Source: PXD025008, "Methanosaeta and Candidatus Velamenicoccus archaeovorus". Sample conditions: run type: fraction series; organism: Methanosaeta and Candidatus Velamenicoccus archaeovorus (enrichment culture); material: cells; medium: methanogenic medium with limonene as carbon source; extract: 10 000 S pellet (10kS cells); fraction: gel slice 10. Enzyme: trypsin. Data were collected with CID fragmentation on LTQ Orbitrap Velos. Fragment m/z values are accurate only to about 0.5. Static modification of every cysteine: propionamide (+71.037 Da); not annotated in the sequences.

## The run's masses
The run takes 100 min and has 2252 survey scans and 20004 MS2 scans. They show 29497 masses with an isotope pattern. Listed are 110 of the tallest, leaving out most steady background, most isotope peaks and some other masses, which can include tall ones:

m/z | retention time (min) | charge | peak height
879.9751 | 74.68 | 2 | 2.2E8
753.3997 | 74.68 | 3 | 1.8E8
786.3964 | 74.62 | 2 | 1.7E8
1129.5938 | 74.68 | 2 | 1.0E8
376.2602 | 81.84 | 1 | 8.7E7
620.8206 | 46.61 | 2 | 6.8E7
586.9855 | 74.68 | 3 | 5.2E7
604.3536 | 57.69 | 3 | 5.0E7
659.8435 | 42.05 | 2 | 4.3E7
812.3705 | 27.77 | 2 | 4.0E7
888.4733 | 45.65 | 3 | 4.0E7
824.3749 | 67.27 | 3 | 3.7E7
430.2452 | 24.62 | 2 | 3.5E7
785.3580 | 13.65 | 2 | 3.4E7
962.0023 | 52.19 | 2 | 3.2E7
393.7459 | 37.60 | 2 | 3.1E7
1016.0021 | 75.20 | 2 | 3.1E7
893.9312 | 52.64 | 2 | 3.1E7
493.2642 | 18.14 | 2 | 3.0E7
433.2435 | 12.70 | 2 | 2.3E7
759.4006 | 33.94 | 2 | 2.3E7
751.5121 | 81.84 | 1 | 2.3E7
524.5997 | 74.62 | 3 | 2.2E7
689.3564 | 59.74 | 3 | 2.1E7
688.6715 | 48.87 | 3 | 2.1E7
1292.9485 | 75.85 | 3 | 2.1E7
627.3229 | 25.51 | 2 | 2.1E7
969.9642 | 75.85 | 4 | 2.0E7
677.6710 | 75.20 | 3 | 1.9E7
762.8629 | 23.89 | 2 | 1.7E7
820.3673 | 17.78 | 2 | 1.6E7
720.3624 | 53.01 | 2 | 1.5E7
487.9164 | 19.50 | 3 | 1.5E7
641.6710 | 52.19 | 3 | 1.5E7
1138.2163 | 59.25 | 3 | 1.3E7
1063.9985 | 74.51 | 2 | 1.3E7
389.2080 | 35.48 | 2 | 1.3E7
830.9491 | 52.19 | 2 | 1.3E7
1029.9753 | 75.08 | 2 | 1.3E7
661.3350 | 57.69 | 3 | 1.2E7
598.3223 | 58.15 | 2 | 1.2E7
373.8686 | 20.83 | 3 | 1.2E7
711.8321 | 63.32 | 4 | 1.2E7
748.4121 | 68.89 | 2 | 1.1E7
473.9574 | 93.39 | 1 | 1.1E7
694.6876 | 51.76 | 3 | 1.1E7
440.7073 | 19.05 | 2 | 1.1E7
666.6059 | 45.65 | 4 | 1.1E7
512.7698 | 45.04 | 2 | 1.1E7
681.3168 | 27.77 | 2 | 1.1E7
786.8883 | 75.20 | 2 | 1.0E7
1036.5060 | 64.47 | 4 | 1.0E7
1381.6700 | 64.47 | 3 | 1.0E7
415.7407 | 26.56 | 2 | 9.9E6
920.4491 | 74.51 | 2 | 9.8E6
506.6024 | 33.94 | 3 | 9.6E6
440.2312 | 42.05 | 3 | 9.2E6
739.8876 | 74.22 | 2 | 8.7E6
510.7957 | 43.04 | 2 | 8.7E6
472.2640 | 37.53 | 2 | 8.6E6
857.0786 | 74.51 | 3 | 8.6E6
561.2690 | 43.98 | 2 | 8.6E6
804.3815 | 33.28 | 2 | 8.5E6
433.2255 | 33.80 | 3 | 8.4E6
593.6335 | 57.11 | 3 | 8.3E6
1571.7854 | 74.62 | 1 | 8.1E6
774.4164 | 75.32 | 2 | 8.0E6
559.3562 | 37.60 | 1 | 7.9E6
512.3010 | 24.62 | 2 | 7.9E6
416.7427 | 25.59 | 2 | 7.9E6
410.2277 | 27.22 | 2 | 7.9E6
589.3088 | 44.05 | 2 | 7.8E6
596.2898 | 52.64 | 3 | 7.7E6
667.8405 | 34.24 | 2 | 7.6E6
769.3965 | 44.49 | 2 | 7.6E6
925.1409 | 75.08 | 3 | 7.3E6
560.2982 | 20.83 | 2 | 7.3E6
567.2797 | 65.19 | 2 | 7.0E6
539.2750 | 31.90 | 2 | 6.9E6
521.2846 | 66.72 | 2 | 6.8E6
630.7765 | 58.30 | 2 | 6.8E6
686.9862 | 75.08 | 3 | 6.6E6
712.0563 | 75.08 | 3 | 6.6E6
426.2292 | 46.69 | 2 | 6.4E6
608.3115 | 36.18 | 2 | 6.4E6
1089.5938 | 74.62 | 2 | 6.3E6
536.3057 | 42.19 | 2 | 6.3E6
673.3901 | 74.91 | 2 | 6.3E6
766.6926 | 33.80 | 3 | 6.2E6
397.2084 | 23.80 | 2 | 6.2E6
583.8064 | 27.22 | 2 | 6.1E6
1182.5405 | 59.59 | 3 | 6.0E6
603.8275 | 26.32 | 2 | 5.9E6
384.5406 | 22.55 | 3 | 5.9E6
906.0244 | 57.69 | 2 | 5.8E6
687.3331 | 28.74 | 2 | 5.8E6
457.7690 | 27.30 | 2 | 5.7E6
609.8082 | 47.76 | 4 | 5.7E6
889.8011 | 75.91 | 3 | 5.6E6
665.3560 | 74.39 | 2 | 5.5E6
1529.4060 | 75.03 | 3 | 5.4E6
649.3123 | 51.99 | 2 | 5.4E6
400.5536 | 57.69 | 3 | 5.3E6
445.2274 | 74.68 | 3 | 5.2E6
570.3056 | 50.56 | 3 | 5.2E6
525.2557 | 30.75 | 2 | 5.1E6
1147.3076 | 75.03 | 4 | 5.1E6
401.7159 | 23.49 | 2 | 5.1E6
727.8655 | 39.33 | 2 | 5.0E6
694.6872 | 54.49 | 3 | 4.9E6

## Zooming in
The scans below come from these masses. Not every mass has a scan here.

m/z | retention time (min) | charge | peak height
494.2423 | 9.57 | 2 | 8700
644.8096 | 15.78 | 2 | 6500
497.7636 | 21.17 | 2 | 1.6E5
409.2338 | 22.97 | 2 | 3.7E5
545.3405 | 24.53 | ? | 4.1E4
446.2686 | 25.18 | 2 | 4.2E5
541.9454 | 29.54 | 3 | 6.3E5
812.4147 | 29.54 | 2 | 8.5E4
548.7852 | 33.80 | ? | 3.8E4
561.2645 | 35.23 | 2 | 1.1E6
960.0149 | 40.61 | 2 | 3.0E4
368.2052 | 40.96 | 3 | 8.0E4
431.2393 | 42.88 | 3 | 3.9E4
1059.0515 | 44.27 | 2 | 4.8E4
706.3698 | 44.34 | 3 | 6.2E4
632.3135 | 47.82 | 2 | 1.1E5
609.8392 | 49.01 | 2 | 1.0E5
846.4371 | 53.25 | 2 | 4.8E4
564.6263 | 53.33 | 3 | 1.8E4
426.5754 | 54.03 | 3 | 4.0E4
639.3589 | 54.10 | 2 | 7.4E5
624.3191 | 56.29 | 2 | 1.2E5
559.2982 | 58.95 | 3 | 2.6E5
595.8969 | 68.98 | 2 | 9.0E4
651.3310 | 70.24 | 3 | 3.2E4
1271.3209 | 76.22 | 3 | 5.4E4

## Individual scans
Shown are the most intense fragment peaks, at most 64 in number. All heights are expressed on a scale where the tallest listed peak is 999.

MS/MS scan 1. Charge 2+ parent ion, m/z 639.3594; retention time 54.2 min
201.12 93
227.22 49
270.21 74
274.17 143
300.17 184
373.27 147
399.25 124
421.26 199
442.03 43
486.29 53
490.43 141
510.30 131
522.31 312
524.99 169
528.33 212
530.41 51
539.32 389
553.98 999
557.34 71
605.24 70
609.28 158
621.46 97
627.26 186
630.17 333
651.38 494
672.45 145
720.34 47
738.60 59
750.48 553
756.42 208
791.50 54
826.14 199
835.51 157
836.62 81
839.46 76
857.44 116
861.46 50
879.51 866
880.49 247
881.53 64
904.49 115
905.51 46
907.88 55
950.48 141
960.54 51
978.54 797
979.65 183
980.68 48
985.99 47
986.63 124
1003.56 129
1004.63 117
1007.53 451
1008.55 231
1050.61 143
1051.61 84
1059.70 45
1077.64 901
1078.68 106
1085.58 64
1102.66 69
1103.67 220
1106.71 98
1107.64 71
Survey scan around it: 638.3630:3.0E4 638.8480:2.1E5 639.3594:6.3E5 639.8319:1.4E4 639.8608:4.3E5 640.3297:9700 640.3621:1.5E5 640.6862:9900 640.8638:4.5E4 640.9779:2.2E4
Peptide: TVVVEVETFVR
Posterior probability: 99%
Peaks accounted for:
b2: 201.12
y2: 274.17
b3: 300.17
b4: 399.25
y3: 421.26
b5-H2O: 510.30
y4: 522.31
b5: 528.33
y9-H2O²⁺: 530.41
y9²⁺: 539.32
b6-H2O: 609.28
b6: 627.26
p-H2O²⁺: 630.17
y5: 651.38
y6: 750.48
b7: 756.42
b8-H2O: 839.46
b8: 857.44
y7-H2O: 861.46
y7: 879.51
y7+i: 880.49
y8-H2O: 960.54
y8: 978.54
y8+i: 979.65
b9-H2O: 986.63
y9-H2O: 1059.70
y9: 1077.64
y9+i: 1078.68
b10-H2O: 1085.58
b10: 1103.67

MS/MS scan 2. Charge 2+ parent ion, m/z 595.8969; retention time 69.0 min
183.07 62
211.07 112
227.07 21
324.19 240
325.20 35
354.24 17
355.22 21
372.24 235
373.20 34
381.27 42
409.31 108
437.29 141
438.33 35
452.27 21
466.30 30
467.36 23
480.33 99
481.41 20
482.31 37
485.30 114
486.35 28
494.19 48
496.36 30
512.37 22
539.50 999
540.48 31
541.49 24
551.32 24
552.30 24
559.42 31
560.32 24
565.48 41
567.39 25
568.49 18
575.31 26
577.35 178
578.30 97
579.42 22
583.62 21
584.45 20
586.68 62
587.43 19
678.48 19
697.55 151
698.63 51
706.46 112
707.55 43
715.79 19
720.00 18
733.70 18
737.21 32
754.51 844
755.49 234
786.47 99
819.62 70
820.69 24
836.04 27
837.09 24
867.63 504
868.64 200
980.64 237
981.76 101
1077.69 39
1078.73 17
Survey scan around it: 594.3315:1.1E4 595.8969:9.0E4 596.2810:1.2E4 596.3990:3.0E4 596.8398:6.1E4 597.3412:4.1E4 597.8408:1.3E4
Peptide: IPIIGVILPGAK
Posterior probability: 99%
Peaks accounted for:
a2: 183.07
b2: 211.07
b3: 324.19
y4-H2O: 354.24
y4-NH3: 355.22
y4: 372.24
y4+i: 373.20
a4: 409.31
b4: 437.29
b4+i: 438.33
a5: 466.30
y5: 485.30
y5+i: 486.35
b5: 494.19
y11²⁺: 539.50
a6: 565.48
b6-H2O: 575.31
y7: 697.55
y7+i: 698.63
b7: 706.46
b7+i: 707.55
y8: 754.51
y8+i: 755.49
b8: 819.62
b8+i: 820.69
y9: 867.63
y9+i: 868.64
y10: 980.64
y10+i: 981.76
y11: 1077.69
y11+i: 1078.73

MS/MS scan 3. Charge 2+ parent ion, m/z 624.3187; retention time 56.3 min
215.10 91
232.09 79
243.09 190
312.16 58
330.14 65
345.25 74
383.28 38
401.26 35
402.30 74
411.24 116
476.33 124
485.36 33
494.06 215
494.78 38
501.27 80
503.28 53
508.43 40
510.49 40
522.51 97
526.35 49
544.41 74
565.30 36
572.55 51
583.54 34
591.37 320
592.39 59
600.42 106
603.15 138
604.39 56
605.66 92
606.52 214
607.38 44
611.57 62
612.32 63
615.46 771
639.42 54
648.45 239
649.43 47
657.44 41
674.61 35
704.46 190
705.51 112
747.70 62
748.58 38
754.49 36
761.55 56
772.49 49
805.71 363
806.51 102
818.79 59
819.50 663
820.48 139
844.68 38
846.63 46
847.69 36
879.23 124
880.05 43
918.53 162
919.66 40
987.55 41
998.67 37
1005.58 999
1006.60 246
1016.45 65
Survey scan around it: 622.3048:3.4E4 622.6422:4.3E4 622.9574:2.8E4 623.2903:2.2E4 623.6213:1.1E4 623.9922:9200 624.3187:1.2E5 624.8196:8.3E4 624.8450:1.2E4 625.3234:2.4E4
Peptide: LESVDLDMLGR
Posterior probability: 99%
Peaks accounted for:
y2-NH3 or a2: 215.10
y2: 232.09
b2: 243.09
b3-H2O: 312.16
b3: 330.14
y3: 345.25
a4: 401.26
b4-H2O: 411.24
y4: 476.33
y9²⁺: 503.28
b5-H2O: 526.35
b5: 544.41
y5: 591.37
y5+i: 592.39
p-H2O²⁺: 615.46
b6-H2O: 639.42
b6: 657.44
y6: 704.46
y6+i: 705.51
b7-H2O: 754.49
b7: 772.49
y7: 819.50
y7+i: 820.48
y8: 918.53
y8+i: 919.66
y9-H2O: 987.55
y9: 1005.58
y9+i: 1006.60

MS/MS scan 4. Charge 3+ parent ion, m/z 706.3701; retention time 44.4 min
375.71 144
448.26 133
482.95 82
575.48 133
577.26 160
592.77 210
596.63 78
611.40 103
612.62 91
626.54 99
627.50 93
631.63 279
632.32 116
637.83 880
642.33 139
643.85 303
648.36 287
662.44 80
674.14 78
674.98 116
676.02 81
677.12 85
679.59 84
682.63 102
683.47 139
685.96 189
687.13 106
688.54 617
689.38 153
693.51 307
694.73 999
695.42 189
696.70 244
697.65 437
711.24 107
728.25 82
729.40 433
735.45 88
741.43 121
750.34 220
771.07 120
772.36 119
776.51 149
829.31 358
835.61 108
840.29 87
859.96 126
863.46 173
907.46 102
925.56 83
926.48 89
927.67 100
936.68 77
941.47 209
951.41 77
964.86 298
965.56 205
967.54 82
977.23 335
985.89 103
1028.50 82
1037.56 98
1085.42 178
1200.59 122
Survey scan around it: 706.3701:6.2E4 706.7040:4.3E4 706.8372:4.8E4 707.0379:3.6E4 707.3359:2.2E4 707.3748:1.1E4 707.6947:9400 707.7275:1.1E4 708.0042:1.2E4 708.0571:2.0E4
Peptide: TSPLGSSVPVVETSQAETTVK
Posterior probability: 90%
Peaks accounted for:
y4: 448.26
y9²⁺: 482.95
y5 or b12²⁺: 577.26
y11²⁺: 596.63
y6: 648.36
y13²⁺: 694.73
b8: 729.40
b15²⁺ or y14-H2O²⁺: 735.45
b16²⁺: 771.07
y7: 776.51
b17²⁺: 835.61
y17²⁺: 859.96
y8: 863.46
b10-H2O or y18-H2O²⁺: 907.46
b10: 925.56
b19-H2O²⁺: 927.67
b19²⁺: 936.68
b20-H2O²⁺: 977.23

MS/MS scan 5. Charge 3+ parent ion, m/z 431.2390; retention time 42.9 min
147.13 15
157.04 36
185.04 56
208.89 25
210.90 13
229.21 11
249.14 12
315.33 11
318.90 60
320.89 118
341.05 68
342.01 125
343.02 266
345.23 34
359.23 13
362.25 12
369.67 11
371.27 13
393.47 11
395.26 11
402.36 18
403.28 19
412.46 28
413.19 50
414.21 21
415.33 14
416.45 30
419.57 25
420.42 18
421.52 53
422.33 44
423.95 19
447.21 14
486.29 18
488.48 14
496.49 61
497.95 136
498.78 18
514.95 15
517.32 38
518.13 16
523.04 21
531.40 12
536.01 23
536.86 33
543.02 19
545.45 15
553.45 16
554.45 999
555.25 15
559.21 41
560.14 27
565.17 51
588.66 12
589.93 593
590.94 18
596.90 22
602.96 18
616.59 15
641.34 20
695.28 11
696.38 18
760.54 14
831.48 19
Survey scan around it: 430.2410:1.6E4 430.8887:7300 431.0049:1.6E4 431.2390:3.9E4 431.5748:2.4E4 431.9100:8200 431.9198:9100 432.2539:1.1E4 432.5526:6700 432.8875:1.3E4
Peptide: IALYAAELYHK
Posterior probability: 99%
Peaks accounted for:
a2: 157.04
b2: 185.04
y5²⁺: 345.23
y7²⁺: 416.45
y8²⁺: 497.95
y9²⁺: 554.45
y10²⁺: 589.93

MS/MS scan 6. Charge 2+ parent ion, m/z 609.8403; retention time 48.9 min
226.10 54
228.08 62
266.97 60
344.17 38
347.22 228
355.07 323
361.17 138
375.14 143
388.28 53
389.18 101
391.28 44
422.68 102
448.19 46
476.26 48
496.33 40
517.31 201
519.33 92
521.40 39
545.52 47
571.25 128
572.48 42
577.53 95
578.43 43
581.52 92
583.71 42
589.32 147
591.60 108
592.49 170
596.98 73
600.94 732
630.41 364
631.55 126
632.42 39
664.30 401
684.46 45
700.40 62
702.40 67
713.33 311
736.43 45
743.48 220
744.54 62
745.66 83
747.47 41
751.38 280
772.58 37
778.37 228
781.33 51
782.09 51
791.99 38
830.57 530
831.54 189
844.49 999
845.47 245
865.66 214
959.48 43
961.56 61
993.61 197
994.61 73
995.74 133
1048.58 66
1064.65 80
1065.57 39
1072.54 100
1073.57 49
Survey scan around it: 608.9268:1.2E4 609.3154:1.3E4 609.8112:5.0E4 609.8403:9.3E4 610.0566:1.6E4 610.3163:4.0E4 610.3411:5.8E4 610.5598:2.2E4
Peptide: GPAYSIIEQIK
Posterior probability: 99%
Peaks accounted for:
b3: 226.10
a4: 361.17
y3: 388.28
b4: 389.18
b5: 476.26
y4: 517.31
b6-H2O: 571.25
y10²⁺: 581.52
b6: 589.32
p-H2O²⁺: 600.94
y5: 630.41
y5+i: 631.55
b7-H2O: 684.46
b7: 702.40
y6: 743.48
y6+i: 744.54
y7: 830.57
b9: 959.48
y8: 993.61
y8+i: 994.61
y9: 1064.65
y9+i: 1065.57
b10: 1072.54
b10+i: 1073.57

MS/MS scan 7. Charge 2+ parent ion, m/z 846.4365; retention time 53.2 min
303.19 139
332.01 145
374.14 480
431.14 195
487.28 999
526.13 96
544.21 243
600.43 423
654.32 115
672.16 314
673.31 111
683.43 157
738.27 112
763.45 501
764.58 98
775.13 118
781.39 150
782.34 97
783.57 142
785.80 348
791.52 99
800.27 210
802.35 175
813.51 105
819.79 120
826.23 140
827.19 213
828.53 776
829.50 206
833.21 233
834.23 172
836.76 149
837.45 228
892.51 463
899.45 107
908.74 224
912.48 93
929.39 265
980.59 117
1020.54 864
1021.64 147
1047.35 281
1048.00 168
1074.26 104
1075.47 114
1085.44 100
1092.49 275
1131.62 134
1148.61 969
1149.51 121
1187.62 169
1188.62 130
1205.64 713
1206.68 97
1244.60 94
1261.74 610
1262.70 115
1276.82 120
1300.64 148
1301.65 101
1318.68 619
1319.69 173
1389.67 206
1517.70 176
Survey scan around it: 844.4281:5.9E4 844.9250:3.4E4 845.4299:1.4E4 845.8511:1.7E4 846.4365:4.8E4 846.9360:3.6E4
Peptide: TDDVLQQEYILAQR
Posterior probability: 99%
Peaks accounted for:
y2: 303.19
b3: 332.01
y3: 374.14
b4: 431.14
y4: 487.28
b5: 544.21
y5: 600.43
b6-H2O: 654.32
b6: 672.16
b6+i: 673.31
y6: 763.45
y6+i: 764.58
b7: 800.27
p-H2O²⁺: 837.45
y7: 892.51
b8: 929.39
y8: 1020.54
y8+i: 1021.64
b9-NH3: 1075.47
b9: 1092.49
y9-NH3: 1131.62
y9: 1148.61
y9+i: 1149.51
b10-H2O: 1187.62
b10-H2O+i: 1188.62
b10: 1205.64
b10+i: 1206.68
y10: 1261.74
y10+i: 1262.70
b11-H2O: 1300.64
b11: 1318.68
b11+i: 1319.69
b12: 1389.67
b13: 1517.70

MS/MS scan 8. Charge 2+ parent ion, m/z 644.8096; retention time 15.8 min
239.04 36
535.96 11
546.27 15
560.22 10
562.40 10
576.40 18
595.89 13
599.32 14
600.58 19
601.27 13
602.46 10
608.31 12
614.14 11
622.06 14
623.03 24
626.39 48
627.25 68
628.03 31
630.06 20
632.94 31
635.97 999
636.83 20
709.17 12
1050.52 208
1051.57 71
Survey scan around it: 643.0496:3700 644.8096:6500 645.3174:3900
Peptide: HTPEYVTEANK
Posterior probability: 40%
Competing matches: another sequence or form (prob. 60%)
Peaks accounted for:
b2: 239.04
p-H2O²⁺: 635.97
y9: 1050.52
y9+i: 1051.57

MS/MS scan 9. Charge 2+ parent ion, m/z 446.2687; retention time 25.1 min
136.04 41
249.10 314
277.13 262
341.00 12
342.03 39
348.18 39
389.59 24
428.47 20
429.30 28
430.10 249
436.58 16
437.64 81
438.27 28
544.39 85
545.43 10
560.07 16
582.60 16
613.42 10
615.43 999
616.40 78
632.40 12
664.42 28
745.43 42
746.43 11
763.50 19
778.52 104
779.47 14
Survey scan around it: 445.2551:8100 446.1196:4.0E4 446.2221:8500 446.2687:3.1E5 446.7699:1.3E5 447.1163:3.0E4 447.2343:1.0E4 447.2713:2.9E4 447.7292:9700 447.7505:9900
Peptide: IYAGQVIK
Posterior probability: 99%
Peaks accounted for:
imm. Y: 136.04
a2: 249.10
b2: 277.13
b3: 348.18
p-H2O²⁺: 437.64
y5: 544.39
y5+i: 545.43
y6: 615.43
y6+i: 616.40
b6: 632.40
b7: 745.43
b7+i: 746.43
y7: 778.52
y7+i: 779.47

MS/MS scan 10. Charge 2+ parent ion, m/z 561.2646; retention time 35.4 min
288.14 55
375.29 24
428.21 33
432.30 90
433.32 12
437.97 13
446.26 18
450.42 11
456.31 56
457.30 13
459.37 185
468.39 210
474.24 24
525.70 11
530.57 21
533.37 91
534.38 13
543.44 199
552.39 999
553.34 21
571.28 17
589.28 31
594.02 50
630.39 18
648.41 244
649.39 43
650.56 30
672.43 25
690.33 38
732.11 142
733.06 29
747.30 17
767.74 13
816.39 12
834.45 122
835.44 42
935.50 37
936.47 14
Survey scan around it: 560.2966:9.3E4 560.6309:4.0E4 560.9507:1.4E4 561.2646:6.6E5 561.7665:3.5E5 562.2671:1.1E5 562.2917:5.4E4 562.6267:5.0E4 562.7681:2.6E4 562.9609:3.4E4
Peptide: ADTWDTGSLR
Posterior probability: 99%
Peaks accounted for:
b3: 288.14
y3: 375.29
y4: 432.30
y4+i: 433.32
b4-H2O: 456.31
b4-H2O+i: 457.30
y8-H2O²⁺: 459.37
y8²⁺: 468.39
b4: 474.24
y5: 533.37
y5+i: 534.38
p-H2O²⁺: 552.39
b5-H2O: 571.28
b5: 589.28
y6-H2O: 630.39
y6: 648.41
y6+i: 649.39
b6-H2O: 672.43
b6: 690.33
b7: 747.30
y7: 834.45
y7+i: 835.44
y8: 935.50
y8+i: 936.47

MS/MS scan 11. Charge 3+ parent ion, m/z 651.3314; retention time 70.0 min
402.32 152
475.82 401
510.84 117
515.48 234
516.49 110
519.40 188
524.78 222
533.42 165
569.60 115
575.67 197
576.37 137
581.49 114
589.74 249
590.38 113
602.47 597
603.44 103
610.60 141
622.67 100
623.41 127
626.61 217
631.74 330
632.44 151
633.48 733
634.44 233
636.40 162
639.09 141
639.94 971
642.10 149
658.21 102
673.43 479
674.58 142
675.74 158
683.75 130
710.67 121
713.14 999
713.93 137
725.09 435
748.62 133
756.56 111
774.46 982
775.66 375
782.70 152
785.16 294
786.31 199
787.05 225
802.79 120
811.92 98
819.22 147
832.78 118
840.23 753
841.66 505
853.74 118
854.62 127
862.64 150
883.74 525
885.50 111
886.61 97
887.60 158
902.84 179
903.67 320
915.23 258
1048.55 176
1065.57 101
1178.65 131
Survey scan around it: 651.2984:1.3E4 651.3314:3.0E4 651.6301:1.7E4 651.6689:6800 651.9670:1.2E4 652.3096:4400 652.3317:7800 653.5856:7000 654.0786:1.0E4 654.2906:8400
Peptide: WSDDLREYITASLSPAK
Posterior probability: 99%
Peaks accounted for:
y4: 402.32
y5: 515.48
y5+i: 516.49
b8²⁺: 533.42
b9²⁺ or y16³⁺: 589.74
y6: 602.47
y6+i: 603.44
y7: 673.43
y7+i: 674.58
y13²⁺: 725.09
y8: 774.46
y8+i: 775.66
y14²⁺: 782.70
y15²⁺: 840.23
y16²⁺: 883.74
b7-NH3: 885.50
y9: 887.60
b16²⁺: 903.67
b8: 1065.57
b9: 1178.65

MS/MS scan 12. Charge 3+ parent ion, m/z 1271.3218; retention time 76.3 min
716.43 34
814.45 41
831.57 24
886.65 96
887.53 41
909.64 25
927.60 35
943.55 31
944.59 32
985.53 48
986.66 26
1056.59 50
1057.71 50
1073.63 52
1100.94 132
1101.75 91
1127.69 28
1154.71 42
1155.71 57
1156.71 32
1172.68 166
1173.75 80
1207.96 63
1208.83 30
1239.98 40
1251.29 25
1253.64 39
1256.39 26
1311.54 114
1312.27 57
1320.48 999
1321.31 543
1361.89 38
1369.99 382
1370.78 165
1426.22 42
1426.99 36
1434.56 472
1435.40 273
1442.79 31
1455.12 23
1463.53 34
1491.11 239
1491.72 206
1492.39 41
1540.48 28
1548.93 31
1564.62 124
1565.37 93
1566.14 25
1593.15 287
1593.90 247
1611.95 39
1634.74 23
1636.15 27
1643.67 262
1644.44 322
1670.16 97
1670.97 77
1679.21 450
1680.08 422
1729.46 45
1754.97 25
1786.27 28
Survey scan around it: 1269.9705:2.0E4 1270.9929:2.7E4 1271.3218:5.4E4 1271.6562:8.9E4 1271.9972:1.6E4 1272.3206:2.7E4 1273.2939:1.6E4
Peptide: GIANVATGFLEVPQTIGQ[+0.9840]EWKESNNAAVGIFAGFFK
Posterior probability: 30%
Competing matches: GIANVATGFLEVPQTIGQEWKESNNAAVGIFAGFFK with an M+1 precursor (prob. 25%); GIANVATGFLEVPQTIGQEWKESN[+0.9840]NAAVGIFAGFFK (prob. 15%); GIANVATGFLEVPQTIGQEWKESNN[+0.9840]AAVGIFAGFFK (prob. 15%); another sequence or form (prob. 15%)
Peaks accounted for under the best match:
y6: 716.43
b9-NH3: 814.45
b9: 831.57
y8: 886.65
y8+i: 887.53
y17²⁺: 943.55
b10: 944.59
y9: 985.53
y9+i: 986.66
b11: 1073.63
y20²⁺: 1100.94
y11: 1127.69
b12-H2O: 1154.71
b12: 1172.68
b12+i: 1173.75
y24²⁺: 1320.48
y25²⁺ or b26-H2O²⁺: 1369.99
y26²⁺: 1434.56
y14: 1442.79
y27²⁺: 1491.11
b29²⁺: 1492.39
b30²⁺: 1548.93
y28²⁺: 1564.62
y29²⁺: 1593.15
b16: 1611.95
y30²⁺: 1643.67
y31²⁺: 1679.21

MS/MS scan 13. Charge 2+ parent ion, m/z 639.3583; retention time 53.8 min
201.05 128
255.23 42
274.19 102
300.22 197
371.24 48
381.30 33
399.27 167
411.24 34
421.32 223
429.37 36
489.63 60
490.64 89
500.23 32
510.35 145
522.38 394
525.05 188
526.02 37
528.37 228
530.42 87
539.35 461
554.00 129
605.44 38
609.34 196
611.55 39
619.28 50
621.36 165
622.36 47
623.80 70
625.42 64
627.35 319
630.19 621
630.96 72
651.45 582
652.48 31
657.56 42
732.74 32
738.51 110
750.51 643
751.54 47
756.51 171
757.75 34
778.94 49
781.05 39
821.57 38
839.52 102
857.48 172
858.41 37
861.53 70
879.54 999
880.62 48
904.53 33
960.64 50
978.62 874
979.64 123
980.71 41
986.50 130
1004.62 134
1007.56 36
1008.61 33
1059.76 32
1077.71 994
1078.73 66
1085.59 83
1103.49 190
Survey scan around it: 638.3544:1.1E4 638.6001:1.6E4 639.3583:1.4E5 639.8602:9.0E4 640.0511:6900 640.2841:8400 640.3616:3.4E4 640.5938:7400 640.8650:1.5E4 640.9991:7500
The same precursor as scan 1 and at about the same time. Shared peaks include scan 1's y3, y4, y5, y6, y7, y8, y9 and y9²⁺.
Peptide: TVVVEVETFVR
Posterior probability: 99%
Peaks accounted for:
b2: 201.05
y2: 274.19
b3: 300.22
a4: 371.24
b4-H2O: 381.30
b4: 399.27
y3: 421.32
b5-H2O: 510.35
y4: 522.38
b5: 528.37
y9-H2O²⁺: 530.42
y9²⁺: 539.35
b6-H2O: 609.34
b6: 627.35
p-H2O²⁺: 630.19
y5: 651.45
y5+i: 652.48
b7-H2O: 738.51
y6: 750.51
y6+i: 751.54
b7: 756.51
b8-H2O: 839.52
b8: 857.48
b8+i: 858.41
y7-H2O: 861.53
y7: 879.54
y7+i: 880.62
y8-H2O: 960.64
y8: 978.62
y8+i: 979.64
b9-H2O: 986.50
b9: 1004.62
y9-H2O: 1059.76
y9: 1077.71
y9+i: 1078.73
b10-H2O: 1085.59

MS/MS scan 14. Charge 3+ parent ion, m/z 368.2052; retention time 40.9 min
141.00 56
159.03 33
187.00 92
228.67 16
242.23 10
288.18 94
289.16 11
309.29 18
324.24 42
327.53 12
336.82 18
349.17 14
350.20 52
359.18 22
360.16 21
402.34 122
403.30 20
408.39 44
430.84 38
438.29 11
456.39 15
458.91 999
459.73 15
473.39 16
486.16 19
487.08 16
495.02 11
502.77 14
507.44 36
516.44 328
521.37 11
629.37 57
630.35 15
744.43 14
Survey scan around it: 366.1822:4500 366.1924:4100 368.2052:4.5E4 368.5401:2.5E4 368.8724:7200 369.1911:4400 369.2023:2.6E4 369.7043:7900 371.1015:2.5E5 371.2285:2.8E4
Peptide: ADIRPFDIR
Posterior probability: 99%
Peaks accounted for:
a2: 159.03
b2: 187.00
y2: 288.18
y5²⁺: 324.24
y6²⁺: 402.34
b7²⁺: 408.39
y7²⁺: 458.91
y8-H2O²⁺: 507.44
y8²⁺: 516.44
y5-H2O: 629.37
y5-H2O+i: 630.35

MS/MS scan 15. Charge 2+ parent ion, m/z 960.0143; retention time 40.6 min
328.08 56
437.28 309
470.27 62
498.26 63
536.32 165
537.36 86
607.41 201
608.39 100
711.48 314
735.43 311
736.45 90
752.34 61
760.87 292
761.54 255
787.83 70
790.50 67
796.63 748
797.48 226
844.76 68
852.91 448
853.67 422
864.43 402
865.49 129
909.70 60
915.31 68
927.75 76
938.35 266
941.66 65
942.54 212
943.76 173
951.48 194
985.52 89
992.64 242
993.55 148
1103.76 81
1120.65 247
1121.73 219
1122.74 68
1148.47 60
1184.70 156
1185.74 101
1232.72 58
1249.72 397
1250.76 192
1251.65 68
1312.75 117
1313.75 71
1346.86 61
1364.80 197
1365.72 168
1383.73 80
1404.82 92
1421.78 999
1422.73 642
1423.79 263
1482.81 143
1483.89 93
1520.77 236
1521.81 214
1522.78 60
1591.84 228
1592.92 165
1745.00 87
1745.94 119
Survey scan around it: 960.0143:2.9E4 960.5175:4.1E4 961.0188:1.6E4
Peptide: TLIAVGDEQKEQAVYVR
Posterior probability: 99%
Peaks accounted for:
y3: 437.28
a5: 470.27
b5: 498.26
y4: 536.32
y5: 607.41
y5+i: 608.39
y12²⁺: 711.48
y6: 735.43
y6+i: 736.45
y13²⁺: 760.87
y14²⁺: 796.63
y15²⁺: 852.91
y7: 864.43
y7+i: 865.49
y8: 992.64
y8+i: 993.55
y9: 1120.65
y9+i: 1121.73
b11: 1184.70
b11+i: 1185.74
y10-NH3: 1232.72
y10: 1249.72
y10+i: 1250.76
b12: 1312.75
b12+i: 1313.75
y11-H2O: 1346.86
y11: 1364.80
b13: 1383.73
y12: 1421.78
y12+i: 1422.73
b14: 1482.81
b14+i: 1483.89
y13: 1520.77
y13+i: 1521.81
y14: 1591.84
y14+i: 1592.92
b16: 1745.00

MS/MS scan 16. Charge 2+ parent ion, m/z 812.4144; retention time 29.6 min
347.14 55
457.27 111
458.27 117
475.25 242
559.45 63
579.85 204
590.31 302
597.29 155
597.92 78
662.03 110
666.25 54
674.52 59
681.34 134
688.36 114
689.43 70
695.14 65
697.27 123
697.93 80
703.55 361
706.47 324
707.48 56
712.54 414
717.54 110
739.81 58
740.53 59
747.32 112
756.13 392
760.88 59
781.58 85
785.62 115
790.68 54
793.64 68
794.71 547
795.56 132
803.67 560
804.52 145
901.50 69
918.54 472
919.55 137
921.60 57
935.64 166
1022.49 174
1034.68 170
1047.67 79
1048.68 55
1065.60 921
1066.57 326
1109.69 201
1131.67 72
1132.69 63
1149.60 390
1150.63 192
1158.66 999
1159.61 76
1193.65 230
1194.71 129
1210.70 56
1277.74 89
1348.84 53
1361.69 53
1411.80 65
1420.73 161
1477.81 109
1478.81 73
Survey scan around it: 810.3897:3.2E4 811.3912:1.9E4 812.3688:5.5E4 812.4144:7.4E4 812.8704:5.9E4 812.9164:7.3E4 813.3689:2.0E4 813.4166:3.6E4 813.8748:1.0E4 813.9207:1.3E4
Peptide: ISTEKFNTIDQAEK
Posterior probability: 99%
Peaks accounted for:
y3: 347.14
y4-H2O: 457.27
y4-NH3: 458.27
y4: 475.25
b5: 559.45
y5: 590.31
y10²⁺: 597.29
y11²⁺: 662.03
b6-H2O: 688.36
y6: 703.55
b6: 706.47
b6+i: 707.48
y12²⁺: 712.54
y13²⁺: 756.13
p-H2O²⁺: 803.67
y7: 804.52
y8-NH3: 901.50
y8: 918.54
y8+i: 919.55
b8: 921.60
b9: 1034.68
y9-H2O: 1047.67
y9-H2O+i: 1048.68
y9: 1065.60
y9+i: 1066.57
b10-H2O: 1131.67
b10: 1149.60
b10+i: 1150.63
y10: 1193.65
y10+i: 1194.71
b11: 1277.74
b12: 1348.84
b13: 1477.81
b13+i: 1478.81

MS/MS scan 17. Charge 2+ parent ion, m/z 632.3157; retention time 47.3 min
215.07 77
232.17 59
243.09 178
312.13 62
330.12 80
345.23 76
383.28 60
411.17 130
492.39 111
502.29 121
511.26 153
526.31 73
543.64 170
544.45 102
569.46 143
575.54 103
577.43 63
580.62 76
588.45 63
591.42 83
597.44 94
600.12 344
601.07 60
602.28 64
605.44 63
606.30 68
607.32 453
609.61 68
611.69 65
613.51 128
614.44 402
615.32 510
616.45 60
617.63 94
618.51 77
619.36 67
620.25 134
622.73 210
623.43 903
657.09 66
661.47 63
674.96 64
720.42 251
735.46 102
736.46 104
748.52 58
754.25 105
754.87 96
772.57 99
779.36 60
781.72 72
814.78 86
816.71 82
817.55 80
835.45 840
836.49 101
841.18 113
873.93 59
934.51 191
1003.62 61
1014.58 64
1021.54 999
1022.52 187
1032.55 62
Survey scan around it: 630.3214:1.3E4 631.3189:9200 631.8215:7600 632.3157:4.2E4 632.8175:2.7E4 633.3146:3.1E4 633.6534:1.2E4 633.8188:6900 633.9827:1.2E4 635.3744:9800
Against scan 3, the neutral mass is about 15.99 Da heavier. Recurring here: that scan's b2, b3, y2 and y3. Shifted by that mass: that scan's y4 to 492.39, y5 to 607.32, y6 to 720.42, y7 to 835.45, y8 to 934.51.
Peptide: LESVDLDM[+15.9949]LGR
Posterior probability: 99%
Peaks accounted for:
y2: 232.17
b2: 243.09
b3-H2O: 312.13
b3: 330.12
y3: 345.23
b4-H2O: 411.17
y4: 492.39
y9-H2O²⁺: 502.29
y9²⁺: 511.26
b5-H2O: 526.31
y5: 607.32
p-H2O²⁺: 623.43
y6: 720.42
y7: 835.45
y7+i: 836.49
y8: 934.51
y9-H2O: 1003.62
b9-H2O: 1014.58
y9: 1021.54
y9+i: 1022.52
b9: 1032.55

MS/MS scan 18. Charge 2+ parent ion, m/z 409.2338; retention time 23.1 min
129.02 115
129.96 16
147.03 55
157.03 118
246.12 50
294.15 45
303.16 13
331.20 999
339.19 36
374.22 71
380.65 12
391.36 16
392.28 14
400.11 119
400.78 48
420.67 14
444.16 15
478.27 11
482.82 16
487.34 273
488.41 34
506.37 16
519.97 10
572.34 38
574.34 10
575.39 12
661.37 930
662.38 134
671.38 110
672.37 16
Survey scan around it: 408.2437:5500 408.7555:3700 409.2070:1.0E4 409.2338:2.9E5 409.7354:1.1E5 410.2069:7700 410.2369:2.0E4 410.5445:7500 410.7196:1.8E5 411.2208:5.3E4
Peptide: GVCLQVK
Posterior probability: 98%
Peaks accounted for:
a2 or y1-H2O: 129.02
y1: 147.03
b2: 157.03
y2: 246.12
b3: 331.20
y3: 374.22
p-H2O²⁺: 400.11
y4: 487.34
y4+i: 488.41
b5: 572.34
y5: 661.37
y5+i: 662.38
b6: 671.38
b6+i: 672.37

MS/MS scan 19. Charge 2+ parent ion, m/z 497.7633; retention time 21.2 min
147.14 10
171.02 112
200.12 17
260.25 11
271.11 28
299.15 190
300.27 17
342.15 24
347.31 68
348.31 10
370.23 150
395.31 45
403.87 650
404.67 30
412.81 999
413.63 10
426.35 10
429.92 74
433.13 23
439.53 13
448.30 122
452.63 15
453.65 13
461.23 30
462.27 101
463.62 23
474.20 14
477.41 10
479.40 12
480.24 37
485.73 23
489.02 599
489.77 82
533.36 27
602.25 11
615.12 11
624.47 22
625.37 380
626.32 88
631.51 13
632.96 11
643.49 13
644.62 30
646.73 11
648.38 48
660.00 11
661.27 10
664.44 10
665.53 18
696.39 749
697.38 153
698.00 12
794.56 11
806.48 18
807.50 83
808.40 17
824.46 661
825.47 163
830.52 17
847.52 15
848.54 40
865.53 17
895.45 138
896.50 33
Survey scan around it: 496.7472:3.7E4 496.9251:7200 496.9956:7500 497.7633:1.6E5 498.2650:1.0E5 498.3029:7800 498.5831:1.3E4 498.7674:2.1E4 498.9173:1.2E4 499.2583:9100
Peptide: VAQAYDSIK
Posterior probability: 99%
Peaks accounted for:
b2: 171.02
a3: 271.11
b3: 299.15
a4: 342.15
y3: 347.31
b4: 370.23
y7-H2O²⁺: 403.87
y7²⁺: 412.81
y8²⁺: 448.30
y4: 462.27
p-H2O²⁺: 489.02
b5: 533.36
y5: 625.37
y5+i: 626.32
b6: 648.38
y6: 696.39
y6+i: 697.38
y7-NH3: 807.50
y7-NH3+i: 808.40
y7: 824.46
y7+i: 825.47
b8: 848.54
y8: 895.45
y8+i: 896.50

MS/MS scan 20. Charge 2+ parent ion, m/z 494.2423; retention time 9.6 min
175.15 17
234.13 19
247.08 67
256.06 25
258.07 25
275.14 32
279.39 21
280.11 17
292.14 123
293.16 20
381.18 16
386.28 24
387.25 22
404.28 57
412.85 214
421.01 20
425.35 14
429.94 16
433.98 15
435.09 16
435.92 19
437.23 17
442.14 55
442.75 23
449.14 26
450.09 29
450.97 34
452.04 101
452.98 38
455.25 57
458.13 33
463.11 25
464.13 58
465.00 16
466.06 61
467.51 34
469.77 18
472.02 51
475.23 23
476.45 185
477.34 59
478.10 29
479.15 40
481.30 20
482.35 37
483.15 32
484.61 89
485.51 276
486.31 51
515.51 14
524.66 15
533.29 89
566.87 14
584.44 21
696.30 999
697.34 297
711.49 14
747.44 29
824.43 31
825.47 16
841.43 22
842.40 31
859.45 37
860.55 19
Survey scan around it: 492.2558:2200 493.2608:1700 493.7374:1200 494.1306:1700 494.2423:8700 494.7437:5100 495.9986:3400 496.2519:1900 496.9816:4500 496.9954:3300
Peptide: YKYEQEK
Posterior probability: 99%
Peaks accounted for:
b2-NH3: 275.14
b2: 292.14
y3-H2O: 386.28
y3: 404.28
y6²⁺: 412.85
b3: 455.25
p-H2O²⁺: 485.51
y4: 533.29
b4: 584.44
y5: 696.30
y5+i: 697.34
b6: 841.43

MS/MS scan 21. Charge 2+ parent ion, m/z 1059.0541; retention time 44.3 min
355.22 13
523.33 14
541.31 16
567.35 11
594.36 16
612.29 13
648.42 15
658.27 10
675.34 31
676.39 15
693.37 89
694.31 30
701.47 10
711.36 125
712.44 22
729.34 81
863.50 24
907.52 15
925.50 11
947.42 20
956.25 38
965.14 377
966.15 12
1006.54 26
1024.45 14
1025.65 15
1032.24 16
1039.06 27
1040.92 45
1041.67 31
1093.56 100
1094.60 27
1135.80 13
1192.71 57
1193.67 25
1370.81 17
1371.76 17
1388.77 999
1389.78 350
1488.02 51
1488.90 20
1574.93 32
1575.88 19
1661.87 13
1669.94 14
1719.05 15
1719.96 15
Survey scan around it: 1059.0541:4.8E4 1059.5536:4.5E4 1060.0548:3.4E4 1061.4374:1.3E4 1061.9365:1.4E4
Same neutral mass as scan 4, at another charge and at about the same time. The peaks in common include scan 4's b8, b10, y6 and y8.
Peptide: TSPLGSSVPVVETSQAETTVK
Posterior probability: 99%
Peaks accounted for:
y6: 648.42
b8-H2O: 711.36
b8-H2O+i: 712.44
b8: 729.34
y8: 863.50
b10: 925.50
y9-NH3: 947.42
y19-H2O²⁺: 956.25
y19²⁺: 965.14
b11-H2O: 1006.54
y10: 1093.56
y10+i: 1094.60
y11: 1192.71
y11+i: 1193.67
y13: 1388.77
y13+i: 1389.78
y14: 1488.02
y14+i: 1488.90
y15: 1574.93
y15+i: 1575.88

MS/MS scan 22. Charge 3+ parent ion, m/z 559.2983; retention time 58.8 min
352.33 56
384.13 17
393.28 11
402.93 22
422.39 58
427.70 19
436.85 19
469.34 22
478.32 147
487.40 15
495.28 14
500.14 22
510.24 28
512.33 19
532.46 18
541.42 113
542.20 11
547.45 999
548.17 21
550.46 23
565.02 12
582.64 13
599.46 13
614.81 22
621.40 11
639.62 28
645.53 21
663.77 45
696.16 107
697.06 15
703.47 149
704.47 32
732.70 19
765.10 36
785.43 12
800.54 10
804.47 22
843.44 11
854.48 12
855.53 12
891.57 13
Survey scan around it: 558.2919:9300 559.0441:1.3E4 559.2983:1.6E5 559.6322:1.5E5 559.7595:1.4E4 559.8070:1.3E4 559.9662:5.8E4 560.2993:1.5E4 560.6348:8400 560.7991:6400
Peptide: QGNVISWSTPGVVGFK
Posterior probability: 90%
Peaks accounted for:
y7²⁺: 352.33
y8²⁺: 402.93
b9-H2O²⁺: 478.32
y12²⁺: 639.62
y7: 703.47
y7+i: 704.47
y8: 804.47

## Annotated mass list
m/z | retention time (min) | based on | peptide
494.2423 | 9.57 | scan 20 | YKYEQEK
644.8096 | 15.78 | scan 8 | HTPEYVTEANK (only a guess)
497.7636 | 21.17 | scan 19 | VAQAYDSIK
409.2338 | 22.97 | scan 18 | GVCLQVK
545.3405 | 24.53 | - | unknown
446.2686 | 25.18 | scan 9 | IYAGQVIK
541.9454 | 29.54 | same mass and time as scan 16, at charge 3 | ISTEKFNTIDQAEK
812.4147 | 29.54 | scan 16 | ISTEKFNTIDQAEK
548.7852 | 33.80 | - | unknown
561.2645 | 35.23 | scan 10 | ADTWDTGSLR
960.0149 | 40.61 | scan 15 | TLIAVGDEQKEQAVYVR
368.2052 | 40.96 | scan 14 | ADIRPFDIR
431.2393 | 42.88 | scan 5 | IALYAAELYHK
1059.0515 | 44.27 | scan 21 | TSPLGSSVPVVETSQAETTVK
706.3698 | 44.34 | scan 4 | TSPLGSSVPVVETSQAETTVK
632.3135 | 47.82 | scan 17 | LESVDLDM[+15.9949]LGR
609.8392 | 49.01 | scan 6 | GPAYSIIEQIK
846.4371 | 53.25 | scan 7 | TDDVLQQEYILAQR
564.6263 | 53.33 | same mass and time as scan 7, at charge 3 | TDDVLQQEYILAQR
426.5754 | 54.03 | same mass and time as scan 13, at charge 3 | TVVVEVETFVR
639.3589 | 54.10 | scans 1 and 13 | TVVVEVETFVR
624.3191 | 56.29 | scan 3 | LESVDLDMLGR
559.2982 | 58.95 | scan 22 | QGNVISWSTPGVVGFK
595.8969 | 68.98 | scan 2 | IPIIGVILPGAK
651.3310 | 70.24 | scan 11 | WSDDLREYITASLSPAK
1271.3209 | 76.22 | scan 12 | GIANVATGFLEVPQTIGQ[+0.9840]EWKESNNAAVGIFAGFFK (uncertain)